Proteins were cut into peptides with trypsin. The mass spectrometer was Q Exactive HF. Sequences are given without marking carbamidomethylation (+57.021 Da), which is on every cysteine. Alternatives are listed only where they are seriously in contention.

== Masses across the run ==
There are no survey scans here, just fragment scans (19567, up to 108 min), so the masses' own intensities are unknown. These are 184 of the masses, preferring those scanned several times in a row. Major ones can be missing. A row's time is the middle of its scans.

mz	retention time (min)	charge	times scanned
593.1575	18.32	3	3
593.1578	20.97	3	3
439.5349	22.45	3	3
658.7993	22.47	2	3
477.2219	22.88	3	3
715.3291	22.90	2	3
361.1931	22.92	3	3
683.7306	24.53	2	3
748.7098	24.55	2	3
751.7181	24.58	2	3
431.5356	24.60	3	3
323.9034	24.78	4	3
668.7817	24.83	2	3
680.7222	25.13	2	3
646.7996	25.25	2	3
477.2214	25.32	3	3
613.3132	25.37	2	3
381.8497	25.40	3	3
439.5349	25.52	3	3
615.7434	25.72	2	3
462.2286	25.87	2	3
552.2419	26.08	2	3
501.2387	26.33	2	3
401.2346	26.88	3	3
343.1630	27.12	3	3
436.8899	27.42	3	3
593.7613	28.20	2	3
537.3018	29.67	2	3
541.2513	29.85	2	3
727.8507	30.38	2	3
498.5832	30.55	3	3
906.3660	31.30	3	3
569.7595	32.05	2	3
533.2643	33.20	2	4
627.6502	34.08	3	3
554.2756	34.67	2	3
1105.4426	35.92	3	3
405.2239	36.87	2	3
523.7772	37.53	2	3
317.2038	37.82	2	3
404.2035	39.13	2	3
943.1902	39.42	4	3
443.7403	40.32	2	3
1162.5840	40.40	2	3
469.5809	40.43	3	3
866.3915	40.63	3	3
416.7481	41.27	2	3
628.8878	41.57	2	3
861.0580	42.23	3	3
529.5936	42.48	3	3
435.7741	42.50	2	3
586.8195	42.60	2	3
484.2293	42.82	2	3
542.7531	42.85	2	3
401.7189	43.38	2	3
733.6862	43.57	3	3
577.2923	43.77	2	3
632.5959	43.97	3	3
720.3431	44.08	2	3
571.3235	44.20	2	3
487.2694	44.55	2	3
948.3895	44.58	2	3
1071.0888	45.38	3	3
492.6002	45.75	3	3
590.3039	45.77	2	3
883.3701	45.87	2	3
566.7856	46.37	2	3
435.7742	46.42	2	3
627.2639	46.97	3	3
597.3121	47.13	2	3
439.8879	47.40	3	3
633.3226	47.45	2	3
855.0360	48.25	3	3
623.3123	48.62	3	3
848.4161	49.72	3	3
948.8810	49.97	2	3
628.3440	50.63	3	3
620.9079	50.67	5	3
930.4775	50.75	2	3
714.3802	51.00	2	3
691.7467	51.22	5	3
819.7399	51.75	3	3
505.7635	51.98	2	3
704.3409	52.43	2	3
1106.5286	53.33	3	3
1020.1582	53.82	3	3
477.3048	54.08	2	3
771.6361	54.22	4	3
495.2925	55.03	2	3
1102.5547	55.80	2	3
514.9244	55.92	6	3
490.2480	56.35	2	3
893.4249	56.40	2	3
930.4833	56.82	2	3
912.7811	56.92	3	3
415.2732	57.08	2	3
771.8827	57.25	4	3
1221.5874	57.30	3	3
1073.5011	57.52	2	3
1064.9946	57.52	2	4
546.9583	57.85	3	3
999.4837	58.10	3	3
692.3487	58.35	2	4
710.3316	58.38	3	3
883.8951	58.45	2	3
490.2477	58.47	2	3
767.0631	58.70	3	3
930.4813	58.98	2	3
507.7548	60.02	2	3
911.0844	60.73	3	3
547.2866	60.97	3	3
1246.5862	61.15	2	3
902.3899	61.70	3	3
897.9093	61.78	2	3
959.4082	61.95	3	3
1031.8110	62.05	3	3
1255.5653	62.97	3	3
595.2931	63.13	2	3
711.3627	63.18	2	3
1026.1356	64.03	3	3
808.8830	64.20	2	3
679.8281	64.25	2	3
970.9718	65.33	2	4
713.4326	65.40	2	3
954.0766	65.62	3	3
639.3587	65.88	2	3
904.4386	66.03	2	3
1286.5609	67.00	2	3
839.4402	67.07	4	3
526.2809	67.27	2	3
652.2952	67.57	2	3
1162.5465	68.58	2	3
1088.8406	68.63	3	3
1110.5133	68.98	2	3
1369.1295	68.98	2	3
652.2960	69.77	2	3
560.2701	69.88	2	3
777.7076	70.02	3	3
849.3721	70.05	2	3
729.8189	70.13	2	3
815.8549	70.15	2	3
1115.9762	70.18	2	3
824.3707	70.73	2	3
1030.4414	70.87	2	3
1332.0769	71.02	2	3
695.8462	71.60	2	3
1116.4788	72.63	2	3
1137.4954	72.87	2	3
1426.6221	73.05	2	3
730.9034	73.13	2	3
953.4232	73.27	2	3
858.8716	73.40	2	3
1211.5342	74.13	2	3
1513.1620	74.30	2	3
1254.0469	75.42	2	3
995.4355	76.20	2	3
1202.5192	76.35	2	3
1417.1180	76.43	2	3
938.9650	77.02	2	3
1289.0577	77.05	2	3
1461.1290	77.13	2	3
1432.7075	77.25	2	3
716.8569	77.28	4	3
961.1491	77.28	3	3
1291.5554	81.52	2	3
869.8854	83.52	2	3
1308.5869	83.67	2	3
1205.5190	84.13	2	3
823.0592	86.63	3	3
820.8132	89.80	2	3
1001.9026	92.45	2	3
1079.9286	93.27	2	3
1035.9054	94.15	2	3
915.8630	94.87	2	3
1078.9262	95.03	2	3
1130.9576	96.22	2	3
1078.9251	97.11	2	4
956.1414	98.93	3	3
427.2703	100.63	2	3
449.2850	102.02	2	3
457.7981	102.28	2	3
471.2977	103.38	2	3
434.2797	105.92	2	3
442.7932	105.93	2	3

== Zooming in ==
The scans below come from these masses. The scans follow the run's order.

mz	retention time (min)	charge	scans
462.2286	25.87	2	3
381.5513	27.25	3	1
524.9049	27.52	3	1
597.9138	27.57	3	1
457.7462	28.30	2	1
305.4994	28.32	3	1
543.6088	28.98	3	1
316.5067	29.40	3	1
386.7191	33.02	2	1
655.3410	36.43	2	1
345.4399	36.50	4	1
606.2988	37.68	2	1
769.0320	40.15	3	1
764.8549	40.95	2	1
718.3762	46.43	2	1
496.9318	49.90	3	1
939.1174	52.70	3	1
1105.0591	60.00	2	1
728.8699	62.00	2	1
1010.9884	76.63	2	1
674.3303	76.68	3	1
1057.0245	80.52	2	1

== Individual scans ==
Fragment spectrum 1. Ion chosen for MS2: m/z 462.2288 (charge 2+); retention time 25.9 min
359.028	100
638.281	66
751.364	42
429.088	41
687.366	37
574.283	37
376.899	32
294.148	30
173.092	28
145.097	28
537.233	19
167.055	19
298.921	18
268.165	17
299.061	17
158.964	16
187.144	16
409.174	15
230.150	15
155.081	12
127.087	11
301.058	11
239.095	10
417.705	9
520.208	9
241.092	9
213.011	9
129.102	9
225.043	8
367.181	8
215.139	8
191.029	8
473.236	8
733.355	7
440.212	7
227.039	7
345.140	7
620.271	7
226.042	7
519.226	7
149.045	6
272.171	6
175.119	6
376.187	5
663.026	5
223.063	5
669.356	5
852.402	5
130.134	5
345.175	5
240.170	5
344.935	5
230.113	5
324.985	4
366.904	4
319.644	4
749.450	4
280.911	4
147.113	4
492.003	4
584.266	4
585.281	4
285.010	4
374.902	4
Matched peaks:
147.113 y1
294.148 y2
409.174 y3
537.233 y4
638.281 y5
319.644 y5++
751.364 y6
376.187 y6++
173.092 b2
129.102 y1-H2O
230.150 y2-CH4SO
345.175 y3-CH4SO
473.236 y4-CH4SO
519.226 y4-H2O
520.208 y4-NH3
574.283 y5-CH4SO
620.271 y5-H2O
687.366 y6-CH4SO
733.355 y6-H2O
367.181 y6-H2O++
417.705 y7-H2O++
155.081 b2-H2O
268.165 b3-H2O
145.097 a2
345.140 int TQD
Best candidate: ATLTQDM[Oxidation]K
Conf.: 99%

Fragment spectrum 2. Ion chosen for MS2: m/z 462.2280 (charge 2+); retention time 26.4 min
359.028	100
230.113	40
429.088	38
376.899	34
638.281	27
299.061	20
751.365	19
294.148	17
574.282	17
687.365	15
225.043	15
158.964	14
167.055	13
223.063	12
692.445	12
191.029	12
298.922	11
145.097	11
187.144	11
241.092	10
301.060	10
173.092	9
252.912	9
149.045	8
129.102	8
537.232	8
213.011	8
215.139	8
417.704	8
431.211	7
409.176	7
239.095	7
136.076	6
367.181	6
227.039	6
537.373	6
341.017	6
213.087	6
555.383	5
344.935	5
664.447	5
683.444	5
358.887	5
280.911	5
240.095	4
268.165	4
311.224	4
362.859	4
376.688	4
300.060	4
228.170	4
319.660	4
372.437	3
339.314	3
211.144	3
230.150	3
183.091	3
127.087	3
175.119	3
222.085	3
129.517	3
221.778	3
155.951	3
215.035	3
The same precursor as scan 1. The peaks in common include that scan's b2, y2, y3, y4, y5 and y6.
Matched peaks:
294.148 y2
409.176 y3
537.232 y4
638.281 y5
751.365 y6
173.092 b2
129.102 y1-H2O
230.150 y2-CH4SO
574.282 y5-CH4SO
687.365 y6-CH4SO
367.181 y6-H2O++
417.704 y7-H2O++
268.165 b3-H2O
145.097 a2
Best candidate: ATLTQDM[Oxidation]K
Conf.: 99%

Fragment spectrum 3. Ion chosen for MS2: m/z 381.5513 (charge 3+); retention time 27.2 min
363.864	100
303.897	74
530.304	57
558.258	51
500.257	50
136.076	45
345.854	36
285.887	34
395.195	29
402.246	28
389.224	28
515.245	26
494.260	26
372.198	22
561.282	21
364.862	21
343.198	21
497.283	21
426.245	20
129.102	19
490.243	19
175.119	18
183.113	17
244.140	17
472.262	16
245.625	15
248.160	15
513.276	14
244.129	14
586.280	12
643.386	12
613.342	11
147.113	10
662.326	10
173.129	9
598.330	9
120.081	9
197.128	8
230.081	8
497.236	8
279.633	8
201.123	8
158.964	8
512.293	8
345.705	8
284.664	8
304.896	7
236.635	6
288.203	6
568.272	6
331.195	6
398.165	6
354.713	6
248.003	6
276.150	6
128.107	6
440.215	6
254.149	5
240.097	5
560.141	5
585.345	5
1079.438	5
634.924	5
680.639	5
Matched peaks:
175.119 y1
288.203 y2
402.246 y3
530.304 y4
643.386 y5
244.140 b2
372.198 b3
500.257 b4
613.342 b5
512.293 y4-H2O
513.276 y4-NH3
472.262 a4
585.345 a5
Best candidate: RSQQLQNLR
Conf.: 99%

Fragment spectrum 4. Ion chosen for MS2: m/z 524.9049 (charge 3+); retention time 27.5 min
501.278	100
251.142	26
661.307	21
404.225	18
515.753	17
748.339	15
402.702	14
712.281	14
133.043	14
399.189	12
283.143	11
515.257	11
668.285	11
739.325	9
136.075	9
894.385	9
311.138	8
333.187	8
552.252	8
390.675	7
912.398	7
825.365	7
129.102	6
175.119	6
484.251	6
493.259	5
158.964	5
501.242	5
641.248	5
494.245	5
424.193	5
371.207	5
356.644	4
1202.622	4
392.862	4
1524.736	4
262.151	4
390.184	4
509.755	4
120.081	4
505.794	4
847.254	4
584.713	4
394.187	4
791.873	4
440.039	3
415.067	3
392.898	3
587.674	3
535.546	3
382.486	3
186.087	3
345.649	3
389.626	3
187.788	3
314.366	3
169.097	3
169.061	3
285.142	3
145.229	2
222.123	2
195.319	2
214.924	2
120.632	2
Matched peaks:
175.119 y1
262.151 y2
333.187 y3
404.225 y4
501.278 y5
251.142 y5++
661.307 y6
748.339 y7
186.087 b2
424.193 b4
552.252 b5
712.281 b6
356.644 b6++
825.365 b7
912.398 b8
484.251 y5-NH3
169.061 b2-NH3
894.385 b8-H2O
169.097 int PA
133.043 imm C(cam)
Best candidate: ANTHQCLSCPAASR
Conf.: 99%

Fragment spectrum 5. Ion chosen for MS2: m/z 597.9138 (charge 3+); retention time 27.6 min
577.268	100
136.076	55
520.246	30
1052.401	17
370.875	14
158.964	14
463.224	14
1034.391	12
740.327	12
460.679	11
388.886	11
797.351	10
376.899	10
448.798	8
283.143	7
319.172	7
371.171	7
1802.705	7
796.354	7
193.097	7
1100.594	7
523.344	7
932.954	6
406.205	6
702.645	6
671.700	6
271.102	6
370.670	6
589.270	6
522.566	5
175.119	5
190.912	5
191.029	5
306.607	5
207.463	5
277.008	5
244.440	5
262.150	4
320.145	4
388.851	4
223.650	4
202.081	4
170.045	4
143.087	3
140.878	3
Matched peaks:
175.119 y1
262.150 y2
319.172 y3
406.205 y4
463.224 y5
520.246 y6
577.268 y7
740.327 y8
370.670 y8++
797.351 y9
202.081 b3
1052.401 b15
1034.391 b15-H2O
136.076 imm Y
Best candidate: GGSGGSYGGGGSGGGYGGGSGSR
Conf.: 90%

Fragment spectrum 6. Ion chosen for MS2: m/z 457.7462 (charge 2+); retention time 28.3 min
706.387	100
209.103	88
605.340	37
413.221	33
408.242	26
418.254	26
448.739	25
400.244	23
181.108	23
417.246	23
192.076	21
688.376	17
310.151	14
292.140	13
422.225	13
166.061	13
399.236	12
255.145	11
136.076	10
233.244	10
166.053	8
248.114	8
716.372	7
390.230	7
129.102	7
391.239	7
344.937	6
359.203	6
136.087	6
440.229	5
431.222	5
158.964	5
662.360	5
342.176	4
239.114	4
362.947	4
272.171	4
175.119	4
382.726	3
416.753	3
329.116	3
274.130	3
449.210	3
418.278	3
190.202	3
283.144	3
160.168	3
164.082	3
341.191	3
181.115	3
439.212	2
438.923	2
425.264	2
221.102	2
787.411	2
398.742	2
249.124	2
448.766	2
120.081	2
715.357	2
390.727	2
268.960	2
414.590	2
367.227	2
Matched peaks:
175.119 y1
272.171 y2
359.203 y3
605.340 y5
706.387 y6
422.225 y7++
209.103 b2
310.151 b3
255.145 y2-NH3
341.191 y3-H2O
342.176 y3-NH3
688.376 y6-H2O
413.221 y7-H2O++
292.140 b3-H2O
439.212 b4-H2O
181.108 a2
448.739 parent-H2O++
221.102 int HT-H2O
239.114 int HT
249.124 int TF
120.081 imm F
Best candidate: AHTFVSPR
Conf.: 98%

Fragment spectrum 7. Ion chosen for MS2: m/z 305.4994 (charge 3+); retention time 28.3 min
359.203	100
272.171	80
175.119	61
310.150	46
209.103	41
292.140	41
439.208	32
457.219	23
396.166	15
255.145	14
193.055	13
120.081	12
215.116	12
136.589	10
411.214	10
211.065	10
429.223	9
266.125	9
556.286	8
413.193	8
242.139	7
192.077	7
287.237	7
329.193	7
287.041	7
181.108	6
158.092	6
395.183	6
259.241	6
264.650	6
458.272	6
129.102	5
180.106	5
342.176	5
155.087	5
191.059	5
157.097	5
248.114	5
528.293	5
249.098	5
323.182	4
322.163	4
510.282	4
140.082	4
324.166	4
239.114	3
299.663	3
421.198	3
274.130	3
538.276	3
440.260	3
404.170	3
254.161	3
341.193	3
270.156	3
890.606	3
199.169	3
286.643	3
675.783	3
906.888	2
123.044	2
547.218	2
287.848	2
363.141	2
The same neutral mass as scan 6, in a different charge state and at about the same time. Recurring here: scan 6's b2, b3, y1, y2 and y3.
Matched peaks:
175.119 y1
272.171 y2
136.589 y2++
359.203 y3
180.106 y3++
458.272 y4
209.103 b2
310.150 b3
457.219 b4
556.286 b5
322.163 b6++
158.092 y1-NH3
254.161 y2-H2O
255.145 y2-NH3
341.193 y3-H2O
342.176 y3-NH3
440.260 y4-H2O
292.140 b3-H2O
439.208 b4-H2O
538.276 b5-H2O
181.108 a2
429.223 a4
528.293 a5
239.114 int HT
120.081 imm F
Best candidate: AHTFVSPR
Conf.: 99%

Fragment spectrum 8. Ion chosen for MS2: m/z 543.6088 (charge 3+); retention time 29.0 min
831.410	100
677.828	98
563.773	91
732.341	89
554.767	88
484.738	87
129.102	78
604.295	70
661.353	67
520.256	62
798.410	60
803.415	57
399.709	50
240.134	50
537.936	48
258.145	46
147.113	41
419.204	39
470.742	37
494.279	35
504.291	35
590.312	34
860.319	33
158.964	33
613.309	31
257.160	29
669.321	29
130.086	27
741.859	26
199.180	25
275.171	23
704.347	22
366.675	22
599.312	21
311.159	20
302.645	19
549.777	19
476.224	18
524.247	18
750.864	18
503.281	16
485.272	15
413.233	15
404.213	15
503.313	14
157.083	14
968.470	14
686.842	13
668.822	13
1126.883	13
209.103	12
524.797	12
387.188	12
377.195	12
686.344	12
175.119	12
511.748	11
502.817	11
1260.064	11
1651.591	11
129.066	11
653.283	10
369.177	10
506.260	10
Matched peaks:
147.113 y1
275.171 y2
404.213 y3
503.281 y4
590.312 y5
661.353 y6
798.410 y7
399.709 y7++
419.204 b3
476.224 b4
302.645 b5++
732.341 b6
366.675 b6++
831.410 b7
968.470 b8
484.738 b8++
520.256 b9++
563.773 b10++
613.309 b11++
677.828 b12++
741.859 b13++
129.102 y1-H2O
130.086 y1-NH3
257.160 y2-H2O
258.145 y2-NH3
387.188 y3-NH3
485.272 y4-H2O
511.748 b9-NH3++
554.767 b10-H2O++
668.822 b12-H2O++
669.321 b12-NH3++
704.347 a6
803.415 a7
537.936 parent-NH3+++
209.103 int HA
Best candidate: RFDGQQVHASVEQK
Conf.: 99%

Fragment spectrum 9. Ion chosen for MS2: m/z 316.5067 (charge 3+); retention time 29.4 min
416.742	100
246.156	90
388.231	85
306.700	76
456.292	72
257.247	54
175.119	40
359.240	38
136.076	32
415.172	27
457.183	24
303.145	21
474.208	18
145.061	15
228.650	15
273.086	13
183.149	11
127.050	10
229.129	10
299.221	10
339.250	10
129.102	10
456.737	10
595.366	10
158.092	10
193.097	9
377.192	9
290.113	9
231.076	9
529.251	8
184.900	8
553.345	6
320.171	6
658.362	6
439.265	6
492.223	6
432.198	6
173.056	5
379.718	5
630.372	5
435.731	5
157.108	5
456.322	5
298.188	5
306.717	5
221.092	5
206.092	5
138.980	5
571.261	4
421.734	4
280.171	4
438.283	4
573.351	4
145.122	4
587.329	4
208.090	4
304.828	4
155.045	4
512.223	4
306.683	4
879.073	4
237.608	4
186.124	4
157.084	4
Matched peaks:
175.119 y1
246.156 y2
359.240 y3
456.292 y4
228.650 y4++
306.700 y5++
388.231 y6++
416.742 y7++
173.056 b2
492.223 b4
157.108 y1-H2O
158.092 y1-NH3
229.129 y2-NH3
438.283 y4-H2O
439.265 y4-NH3
595.366 y5-NH3
298.188 y5-NH3++
379.718 y6-NH3++
155.045 b2-H2O
474.208 b4-H2O
237.608 b4-H2O++
571.261 b5-H2O
145.061 a2
193.097 int GY-CO
221.092 int GY
320.171 int YR
377.192 int GYR
136.076 imm Y
Best candidate: DGYRPIAR
Conf.: 99%

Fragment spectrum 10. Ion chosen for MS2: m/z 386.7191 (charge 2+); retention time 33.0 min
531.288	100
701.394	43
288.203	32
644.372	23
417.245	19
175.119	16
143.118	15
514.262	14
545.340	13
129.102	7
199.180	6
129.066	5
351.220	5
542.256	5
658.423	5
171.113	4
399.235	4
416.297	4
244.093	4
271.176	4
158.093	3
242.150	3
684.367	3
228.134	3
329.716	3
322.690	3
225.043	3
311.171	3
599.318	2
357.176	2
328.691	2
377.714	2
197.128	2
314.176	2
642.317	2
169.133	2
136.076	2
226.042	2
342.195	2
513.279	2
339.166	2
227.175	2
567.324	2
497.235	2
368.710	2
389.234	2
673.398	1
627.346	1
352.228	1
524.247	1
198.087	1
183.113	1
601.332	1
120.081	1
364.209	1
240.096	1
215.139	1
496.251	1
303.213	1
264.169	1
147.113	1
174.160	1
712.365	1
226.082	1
Matched peaks:
175.119 y1
288.203 y2
417.245 y3
531.288 y4
644.372 y5
322.690 y5++
701.394 y6
129.066 b2
242.150 b3
158.093 y1-NH3
271.176 y2-NH3
399.235 y3-H2O
513.279 y4-H2O
514.262 y4-NH3
627.346 y5-NH3
314.176 y5-NH3++
684.367 y6-NH3
342.195 y6-H2O++
339.166 b4-NH3
377.714 parent-H2O++
143.118 int GL-CO
171.113 int GL
226.082 int NE-H2O
228.134 int LN
244.093 int NE
357.176 int LNE
Best candidate: AGLNEIR
Conf.: 99%

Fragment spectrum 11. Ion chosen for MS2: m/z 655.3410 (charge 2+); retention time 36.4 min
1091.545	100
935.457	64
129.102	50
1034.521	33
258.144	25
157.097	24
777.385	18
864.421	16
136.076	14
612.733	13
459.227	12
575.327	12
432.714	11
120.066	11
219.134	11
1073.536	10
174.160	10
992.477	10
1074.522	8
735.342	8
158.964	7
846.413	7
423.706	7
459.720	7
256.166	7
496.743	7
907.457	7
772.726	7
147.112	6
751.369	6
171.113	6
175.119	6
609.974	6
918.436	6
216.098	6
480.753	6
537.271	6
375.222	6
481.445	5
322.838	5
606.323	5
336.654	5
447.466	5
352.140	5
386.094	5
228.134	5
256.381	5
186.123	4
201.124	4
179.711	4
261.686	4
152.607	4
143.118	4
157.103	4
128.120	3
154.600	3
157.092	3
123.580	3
Matched peaks:
120.066 y1
219.134 y2
375.222 y4
777.385 b7
864.421 b8
432.714 b8++
935.457 b9
1034.521 b10
1091.545 b11
201.124 y2-H2O
258.144 y3-H2O
846.413 b8-H2O
423.706 b8-H2O++
918.436 b9-NH3
459.227 b9-H2O++
459.720 b9-NH3++
1073.536 b11-H2O
1074.522 b11-NH3
537.271 b11-H2O++
907.457 a9
129.102 int VG-CO
143.118 int AV-CO
157.097 int VG
171.113 int AV
216.098 int SQ
228.134 int AVG
256.166 int VGV
136.076 imm Y
Best candidate: KYSQGNVSAVGVT
Conf.: 99%

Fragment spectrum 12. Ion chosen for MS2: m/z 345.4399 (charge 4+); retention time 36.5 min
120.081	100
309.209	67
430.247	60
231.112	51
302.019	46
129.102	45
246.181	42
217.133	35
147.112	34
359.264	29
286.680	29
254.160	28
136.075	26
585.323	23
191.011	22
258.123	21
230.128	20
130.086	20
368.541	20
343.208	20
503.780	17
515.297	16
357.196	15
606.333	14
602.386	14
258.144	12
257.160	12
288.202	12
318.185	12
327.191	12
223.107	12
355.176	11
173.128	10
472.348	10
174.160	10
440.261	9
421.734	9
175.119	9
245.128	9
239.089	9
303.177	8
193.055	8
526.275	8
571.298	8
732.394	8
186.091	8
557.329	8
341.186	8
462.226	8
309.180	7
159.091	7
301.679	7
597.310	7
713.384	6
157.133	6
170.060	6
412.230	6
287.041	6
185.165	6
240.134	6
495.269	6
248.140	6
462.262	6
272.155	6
Matched peaks:
147.112 y1
412.230 y3
606.333 y5
430.247 y7++
503.780 y8++
368.541 y9+++
129.102 y1-H2O
130.086 y1-NH3
257.160 y2-H2O
258.144 y2-NH3
421.734 y7-NH3++
495.269 y8-NH3++
258.123 b2-H2O
355.176 b3-H2O
248.140 a2
341.186 parent-NH3++++
585.323 int PRPPH
713.384 int PRPPHQ
120.081 imm F
Best candidate: QFPFPRPPHQK
Conf.: 99%

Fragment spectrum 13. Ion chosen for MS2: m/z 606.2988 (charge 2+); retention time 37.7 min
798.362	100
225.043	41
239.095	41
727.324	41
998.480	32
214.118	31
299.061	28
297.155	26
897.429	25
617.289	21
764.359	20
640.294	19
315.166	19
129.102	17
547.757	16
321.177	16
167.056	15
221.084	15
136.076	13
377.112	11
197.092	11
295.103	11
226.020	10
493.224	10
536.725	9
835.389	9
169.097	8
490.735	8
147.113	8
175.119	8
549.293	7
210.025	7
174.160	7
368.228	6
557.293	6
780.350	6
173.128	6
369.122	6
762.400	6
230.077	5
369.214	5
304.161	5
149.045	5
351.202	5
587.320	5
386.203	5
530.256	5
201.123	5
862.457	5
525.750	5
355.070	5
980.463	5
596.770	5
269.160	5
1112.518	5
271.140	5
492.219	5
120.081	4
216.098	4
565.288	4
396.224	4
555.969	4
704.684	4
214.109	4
Matched peaks:
147.113 y1
321.177 y3
493.224 y5
640.294 y6
727.324 y7
798.362 y8
897.429 y9
998.480 y10
1112.518 y11
214.118 b2
315.166 b3
129.102 y1-H2O
780.350 y8-H2O
980.463 y10-H2O
490.735 y10-H2O++
547.757 y11-H2O++
197.092 b2-NH3
297.155 b3-H2O
396.224 b4-H2O
173.128 int TV-CO
201.123 int TV
216.098 int NT
386.203 int NTVA
120.081 imm F
Best candidate: VNTVASFGDSSK
Conf.: 99%

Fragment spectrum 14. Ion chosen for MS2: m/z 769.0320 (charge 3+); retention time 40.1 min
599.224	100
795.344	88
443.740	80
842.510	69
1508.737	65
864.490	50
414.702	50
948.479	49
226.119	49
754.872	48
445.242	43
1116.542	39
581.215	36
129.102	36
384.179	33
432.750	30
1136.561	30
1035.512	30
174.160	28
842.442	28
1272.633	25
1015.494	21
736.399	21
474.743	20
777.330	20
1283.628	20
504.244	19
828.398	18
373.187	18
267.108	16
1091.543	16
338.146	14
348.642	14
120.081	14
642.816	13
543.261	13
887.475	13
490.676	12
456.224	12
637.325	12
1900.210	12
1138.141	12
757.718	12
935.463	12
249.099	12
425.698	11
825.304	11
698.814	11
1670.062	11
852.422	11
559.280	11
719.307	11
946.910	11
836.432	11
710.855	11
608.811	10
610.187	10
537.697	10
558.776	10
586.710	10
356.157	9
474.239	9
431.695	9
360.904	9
Matched peaks:
445.242 y4
736.399 y6
948.479 y8
474.743 y8++
1035.512 y9
1136.561 y10
1283.628 y11
1508.737 y13
754.872 y13++
267.108 b2
338.146 b3
599.224 b5
348.642 b6++
795.344 b7
129.102 y1-H2O
249.099 b2-H2O
581.215 b5-H2O
777.330 b7-H2O
828.398 b8-CH4SO
226.119 int PQ
373.187 int PQF
504.244 int PDYK
120.081 imm F
Best candidate: EHAM[Oxidation]NPVPQFTSPDYKPSNK with an M+2 precursor
Conf.: 99%

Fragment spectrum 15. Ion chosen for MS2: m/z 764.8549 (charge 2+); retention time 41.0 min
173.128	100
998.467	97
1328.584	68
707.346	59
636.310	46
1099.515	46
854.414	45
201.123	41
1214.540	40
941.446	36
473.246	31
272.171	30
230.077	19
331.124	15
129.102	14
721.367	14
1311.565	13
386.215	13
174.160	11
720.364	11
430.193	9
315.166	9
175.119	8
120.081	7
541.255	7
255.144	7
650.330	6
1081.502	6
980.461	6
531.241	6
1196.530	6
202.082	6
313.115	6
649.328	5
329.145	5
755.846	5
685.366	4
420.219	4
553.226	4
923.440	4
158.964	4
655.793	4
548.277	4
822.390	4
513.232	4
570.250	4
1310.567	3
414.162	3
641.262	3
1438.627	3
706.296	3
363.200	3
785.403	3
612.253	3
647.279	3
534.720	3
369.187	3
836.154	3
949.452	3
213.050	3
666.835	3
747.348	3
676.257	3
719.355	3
Matched peaks:
175.119 y1
272.171 y2
386.215 y3
473.246 y4
636.310 y5
707.346 y6
854.414 y7
941.446 y8
998.467 y9
1099.515 y10
1214.540 y11
1328.584 y12
201.123 b2
315.166 b3
430.193 b4
531.241 b5
255.144 y2-NH3
369.187 y3-NH3
923.440 y8-H2O
980.461 y9-H2O
1081.502 y10-H2O
541.255 y10-H2O++
1196.530 y11-H2O
1310.567 y12-H2O
1311.565 y12-NH3
655.793 y12-H2O++
513.232 b5-H2O
570.250 b6-H2O
173.128 a2
755.846 parent-H2O++
202.082 int SN
230.077 int ND
313.115 int NDT-H2O
329.145 int VND
331.124 int NDT
120.081 imm F
Best candidate: TVNDTGSFAYSNPR
Conf.: 99%

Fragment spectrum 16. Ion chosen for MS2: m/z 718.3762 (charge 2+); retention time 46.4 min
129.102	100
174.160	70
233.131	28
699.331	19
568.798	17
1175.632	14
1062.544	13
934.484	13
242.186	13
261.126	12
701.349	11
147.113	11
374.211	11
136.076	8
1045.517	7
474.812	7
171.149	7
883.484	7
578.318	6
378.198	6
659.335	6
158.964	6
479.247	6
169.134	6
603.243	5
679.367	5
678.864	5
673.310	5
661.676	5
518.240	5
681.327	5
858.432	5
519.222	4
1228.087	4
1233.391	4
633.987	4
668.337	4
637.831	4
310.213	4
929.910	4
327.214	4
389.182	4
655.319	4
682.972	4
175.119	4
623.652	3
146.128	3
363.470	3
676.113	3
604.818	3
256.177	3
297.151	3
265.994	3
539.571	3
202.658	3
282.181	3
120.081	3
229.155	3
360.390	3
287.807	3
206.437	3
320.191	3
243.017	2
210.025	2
Matched peaks:
147.113 y1
378.198 y4
479.247 y5
578.318 y6
934.484 y10
1062.544 y11
1175.632 y12
261.126 b2
374.211 b3
858.432 b8
129.102 y1-H2O
1045.517 y11-NH3
310.213 b3-CH4SO
233.131 a2
Best candidate: M[Oxidation]ILQGDAIVTSSGK
Conf.: 99%

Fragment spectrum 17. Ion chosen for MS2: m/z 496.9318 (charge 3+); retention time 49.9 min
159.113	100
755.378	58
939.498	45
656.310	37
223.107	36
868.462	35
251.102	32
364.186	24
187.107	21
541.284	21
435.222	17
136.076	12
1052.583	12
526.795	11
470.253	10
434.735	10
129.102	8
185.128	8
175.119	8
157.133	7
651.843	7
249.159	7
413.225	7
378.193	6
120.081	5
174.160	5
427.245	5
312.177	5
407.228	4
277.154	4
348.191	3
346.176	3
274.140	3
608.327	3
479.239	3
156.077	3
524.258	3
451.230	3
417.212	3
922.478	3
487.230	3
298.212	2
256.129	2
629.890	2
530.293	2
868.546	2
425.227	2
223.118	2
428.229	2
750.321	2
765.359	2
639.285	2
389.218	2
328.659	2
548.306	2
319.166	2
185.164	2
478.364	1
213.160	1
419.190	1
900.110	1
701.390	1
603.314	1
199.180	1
Matched peaks:
175.119 y1
312.177 y2
413.225 y3
541.284 y4
656.310 y5
328.659 y5++
755.378 y6
378.193 y6++
868.462 y7
434.735 y7++
939.498 y8
470.253 y8++
1052.583 y9
526.795 y9++
608.327 y10++
651.843 y11++
187.107 b2
274.140 b3
524.258 y4-NH3
639.285 y5-NH3
922.478 y8-NH3
256.129 b3-H2O
419.190 b4-H2O
603.314 b6-H2O
159.113 a2
157.133 int LA-CO
185.128 int LA
185.164 int IV-CO
213.160 int IV
223.107 int SY-CO
249.159 int YL-CO
251.102 int SY
277.154 int YL
298.212 int LAI
346.176 int SYL-H2O
348.191 int YLA
364.186 int SYL
435.222 int SYLA
136.076 imm Y
Best candidate: SVSYLAIVDQTHR
Conf.: 99%

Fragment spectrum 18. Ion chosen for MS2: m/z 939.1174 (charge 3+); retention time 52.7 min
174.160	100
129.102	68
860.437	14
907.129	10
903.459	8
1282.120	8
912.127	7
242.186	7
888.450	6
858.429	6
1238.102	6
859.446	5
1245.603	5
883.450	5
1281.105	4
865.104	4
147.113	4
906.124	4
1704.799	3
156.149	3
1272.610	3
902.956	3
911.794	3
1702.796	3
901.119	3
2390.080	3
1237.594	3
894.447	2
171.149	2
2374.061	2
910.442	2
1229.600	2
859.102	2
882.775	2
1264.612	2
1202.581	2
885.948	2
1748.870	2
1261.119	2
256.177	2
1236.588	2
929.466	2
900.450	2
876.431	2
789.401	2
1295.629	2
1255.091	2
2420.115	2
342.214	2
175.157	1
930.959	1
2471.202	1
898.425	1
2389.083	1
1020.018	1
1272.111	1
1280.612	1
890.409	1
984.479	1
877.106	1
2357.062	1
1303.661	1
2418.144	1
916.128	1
Matched peaks:
147.113 y1
876.431 y19++
1236.588 y27++
1272.111 y28++
342.214 b4
129.102 y1-H2O
902.956 y20-H2O++
903.459 y20-H2O++ iso1
1272.610 y28++ iso1
Best candidate: KAAATSFAGDAAQAASQASSSADVATSAATK with an M+2 precursor
Conf.: 20%
Could also be: KAAATSFAGDAAQ[Deamidated]AASQASSSADVATSAATK with an M+1 precursor [15%]; KAAATSFAGDAAQAASQ[Deamidated]ASSSADVATSAATK with an M+1 precursor [10%]
Either deamidation, or the instrument picked a heavier isotope.

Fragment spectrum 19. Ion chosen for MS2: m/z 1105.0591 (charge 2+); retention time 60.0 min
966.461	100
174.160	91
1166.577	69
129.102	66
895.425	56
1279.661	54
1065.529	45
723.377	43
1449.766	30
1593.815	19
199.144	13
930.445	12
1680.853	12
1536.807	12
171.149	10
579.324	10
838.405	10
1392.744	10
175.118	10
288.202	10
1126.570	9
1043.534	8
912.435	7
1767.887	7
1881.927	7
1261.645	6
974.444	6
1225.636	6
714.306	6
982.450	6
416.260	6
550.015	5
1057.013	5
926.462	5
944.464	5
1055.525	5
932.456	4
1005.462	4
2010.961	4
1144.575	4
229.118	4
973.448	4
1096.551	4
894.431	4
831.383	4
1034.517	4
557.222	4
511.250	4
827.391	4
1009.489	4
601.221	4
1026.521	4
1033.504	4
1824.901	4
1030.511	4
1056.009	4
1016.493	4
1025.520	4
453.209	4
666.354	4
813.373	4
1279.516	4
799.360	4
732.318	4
Matched peaks:
175.118 y1
288.202 y2
416.260 y3
579.324 y4
666.354 y5
723.377 y6
838.405 y7
895.425 y8
966.461 y9
1065.529 y10
1166.577 y11
1279.661 y12
1392.744 y13
1449.766 y14
1536.807 y15
1593.815 y16
1680.853 y17
1767.887 y18
1824.901 y19
1881.927 y20
2010.961 y21
1055.525 y22++
199.144 b2
930.445 b11
1043.534 b12
1144.575 b13
1261.645 y12-H2O
932.456 y20-H2O++
511.250 b6-H2O
799.360 b10-H2O
912.435 b11-H2O
1025.520 b12-H2O
1126.570 b13-H2O
1225.636 b14-H2O
171.149 a2
1096.551 parent-NH3++
229.118 int VE
1026.521 b12-H2O iso1
Best candidate: VVEGGSSGSGLLTVAGDGSYQLR
Conf.: 99%

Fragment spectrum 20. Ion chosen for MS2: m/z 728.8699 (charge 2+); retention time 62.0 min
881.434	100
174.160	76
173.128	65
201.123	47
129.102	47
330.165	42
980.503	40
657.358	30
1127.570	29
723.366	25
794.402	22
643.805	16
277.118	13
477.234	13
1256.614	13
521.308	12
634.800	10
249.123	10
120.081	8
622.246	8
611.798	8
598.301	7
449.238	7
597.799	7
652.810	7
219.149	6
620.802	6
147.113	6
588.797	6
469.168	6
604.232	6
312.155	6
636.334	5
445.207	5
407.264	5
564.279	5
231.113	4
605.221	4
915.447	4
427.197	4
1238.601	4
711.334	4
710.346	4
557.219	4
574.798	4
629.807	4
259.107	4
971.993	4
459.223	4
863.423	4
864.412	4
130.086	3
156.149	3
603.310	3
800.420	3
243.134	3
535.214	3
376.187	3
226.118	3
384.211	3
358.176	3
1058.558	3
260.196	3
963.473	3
Matched peaks:
147.113 y1
260.196 y2
407.264 y3
521.308 y4
636.334 y5
723.366 y6
794.402 y7
881.434 y8
980.503 y9
1127.570 y10
1256.614 y11
201.123 b2
330.165 b3
477.234 b4
129.102 y1-H2O
130.086 y1-NH3
863.423 y8-H2O
864.412 y8-NH3
963.473 y9-NH3
1238.601 y11-H2O
312.155 b3-H2O
459.223 b4-H2O
173.128 a2
449.238 a4
243.134 int LE
249.123 int EF-CO
259.107 int EF-H2O
277.118 int EF
358.176 int EFV-H2O
376.187 int EFV
120.081 imm F
Best candidate: SLEFVSASDNFIK
Conf.: 99%

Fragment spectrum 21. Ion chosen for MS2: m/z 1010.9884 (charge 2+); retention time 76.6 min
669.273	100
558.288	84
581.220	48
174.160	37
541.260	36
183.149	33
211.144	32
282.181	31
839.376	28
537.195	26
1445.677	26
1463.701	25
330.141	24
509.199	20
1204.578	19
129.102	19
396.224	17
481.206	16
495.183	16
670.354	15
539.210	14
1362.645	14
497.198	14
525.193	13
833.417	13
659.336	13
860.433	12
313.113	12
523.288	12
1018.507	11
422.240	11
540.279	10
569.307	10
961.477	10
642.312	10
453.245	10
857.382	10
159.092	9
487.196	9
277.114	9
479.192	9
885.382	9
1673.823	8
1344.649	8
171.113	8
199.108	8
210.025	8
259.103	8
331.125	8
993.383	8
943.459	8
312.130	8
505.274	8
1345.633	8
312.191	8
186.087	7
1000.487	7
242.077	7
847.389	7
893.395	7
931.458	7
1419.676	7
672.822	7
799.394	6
Matched peaks:
277.114 y3
558.288 y6
659.336 y7
199.108 b2
523.288 b6
670.354 b7
833.417 b8
961.477 b9
1018.507 b10
1204.578 b11
1362.645 b13
1463.701 b14
1673.823 b16
259.103 y3-H2O
330.141 y4-H2O
331.125 y4-NH3
540.279 y6-H2O
541.260 y6-NH3
642.312 y7-NH3
799.394 y9-H2O
505.274 b6-H2O
943.459 b9-H2O
1000.487 b10-H2O
1445.677 b14-H2O
171.113 a2
183.149 int PI-CO
186.087 int QG
211.144 int PI
282.181 int PIA
312.191 int TPI
396.224 int PIAN
422.240 int PPAGV
453.245 int PIANG
569.307 int PPAGVF
159.092 imm W
Best candidate: TPPAGVFYQGWSATPIANGS
Conf.: 99%

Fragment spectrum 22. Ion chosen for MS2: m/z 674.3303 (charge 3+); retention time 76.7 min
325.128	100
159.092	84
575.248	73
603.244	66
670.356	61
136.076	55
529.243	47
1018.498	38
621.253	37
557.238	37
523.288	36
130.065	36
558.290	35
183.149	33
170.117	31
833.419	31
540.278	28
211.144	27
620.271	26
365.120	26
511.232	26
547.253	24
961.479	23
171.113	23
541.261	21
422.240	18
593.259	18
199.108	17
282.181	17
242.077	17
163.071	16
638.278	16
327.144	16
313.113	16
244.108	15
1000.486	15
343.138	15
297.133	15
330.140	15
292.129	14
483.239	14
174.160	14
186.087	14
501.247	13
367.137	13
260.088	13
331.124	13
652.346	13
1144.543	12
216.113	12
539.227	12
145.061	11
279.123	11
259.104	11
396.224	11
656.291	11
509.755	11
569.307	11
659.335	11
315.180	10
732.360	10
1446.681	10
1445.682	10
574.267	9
The same neutral mass as scan 21, at another charge and at about the same time. Recurring here: scan 21's b2, b6, b7, b8, b9, b10, y6 and y7.
Matched peaks:
163.071 y2
558.290 y6
659.335 y7
199.108 b2
523.288 b6
670.356 b7
833.419 b8
961.479 b9
1018.498 b10
145.061 y2-H2O
259.104 y3-H2O
260.088 y3-NH3
330.140 y4-H2O
331.124 y4-NH3
540.278 y6-H2O
541.261 y6-NH3
652.346 b7-H2O
1000.486 b10-H2O
1445.682 b14-H2O
1446.681 b14-NH3
171.113 a2
282.181 int PIA
396.224 int PIAN
422.240 int PPAGV
569.307 int PPAGVF
136.076 imm Y
159.092 imm W
Best candidate: TPPAGVFYQGWSATPIANGS
Conf.: 90%

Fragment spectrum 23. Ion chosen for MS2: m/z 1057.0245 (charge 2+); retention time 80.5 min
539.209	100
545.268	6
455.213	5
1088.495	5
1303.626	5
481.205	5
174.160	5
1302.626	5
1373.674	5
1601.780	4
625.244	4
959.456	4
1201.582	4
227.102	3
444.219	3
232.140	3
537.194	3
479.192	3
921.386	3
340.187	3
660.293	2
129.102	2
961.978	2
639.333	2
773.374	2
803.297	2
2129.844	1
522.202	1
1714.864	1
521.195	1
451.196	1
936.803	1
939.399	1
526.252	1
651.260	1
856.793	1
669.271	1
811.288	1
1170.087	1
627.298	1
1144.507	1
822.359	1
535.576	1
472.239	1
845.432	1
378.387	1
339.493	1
Matched peaks:
232.140 y2
444.219 y4
545.268 y5
660.293 y6
773.374 y7
959.456 y8
1088.495 y9
1201.582 y10
1302.626 y11
1373.674 y12
1601.780 y14
1714.864 y15
627.298 b6
961.978 y17-H2O++
340.187 int PEI
455.213 int PEID
639.333 int PEIDLA
1303.626 y11 iso1
Best candidate: ATPEIDLATLEWIDTPDGR
Conf.: 99%

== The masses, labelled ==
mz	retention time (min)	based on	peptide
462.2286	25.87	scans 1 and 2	ATLTQDM[Oxidation]K
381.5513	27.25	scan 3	RSQQLQNLR
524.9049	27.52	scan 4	ANTHQCLSCPAASR
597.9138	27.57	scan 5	GGSGGSYGGGGSGGGYGGGSGSR
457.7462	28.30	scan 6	AHTFVSPR
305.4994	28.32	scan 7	AHTFVSPR
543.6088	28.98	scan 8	RFDGQQVHASVEQK
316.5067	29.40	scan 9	DGYRPIAR
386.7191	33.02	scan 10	AGLNEIR
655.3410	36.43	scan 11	KYSQGNVSAVGVT
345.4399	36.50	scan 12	QFPFPRPPHQK
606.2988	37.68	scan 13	VNTVASFGDSSK
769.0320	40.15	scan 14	EHAM[Oxidation]NPVPQFTSPDYKPSNK with an M+2 precursor
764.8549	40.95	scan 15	TVNDTGSFAYSNPR
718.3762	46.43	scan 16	M[Oxidation]ILQGDAIVTSSGK
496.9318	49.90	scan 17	SVSYLAIVDQTHR
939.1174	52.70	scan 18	KAAATSFAGDAAQAASQASSSADVATSAATK with an M+2 precursor (only a guess)
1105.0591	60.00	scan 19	VVEGGSSGSGLLTVAGDGSYQLR
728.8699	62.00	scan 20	SLEFVSASDNFIK
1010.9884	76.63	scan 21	TPPAGVFYQGWSATPIANGS
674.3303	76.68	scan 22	TPPAGVFYQGWSATPIANGS
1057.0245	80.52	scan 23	ATPEIDLATLEWIDTPDGR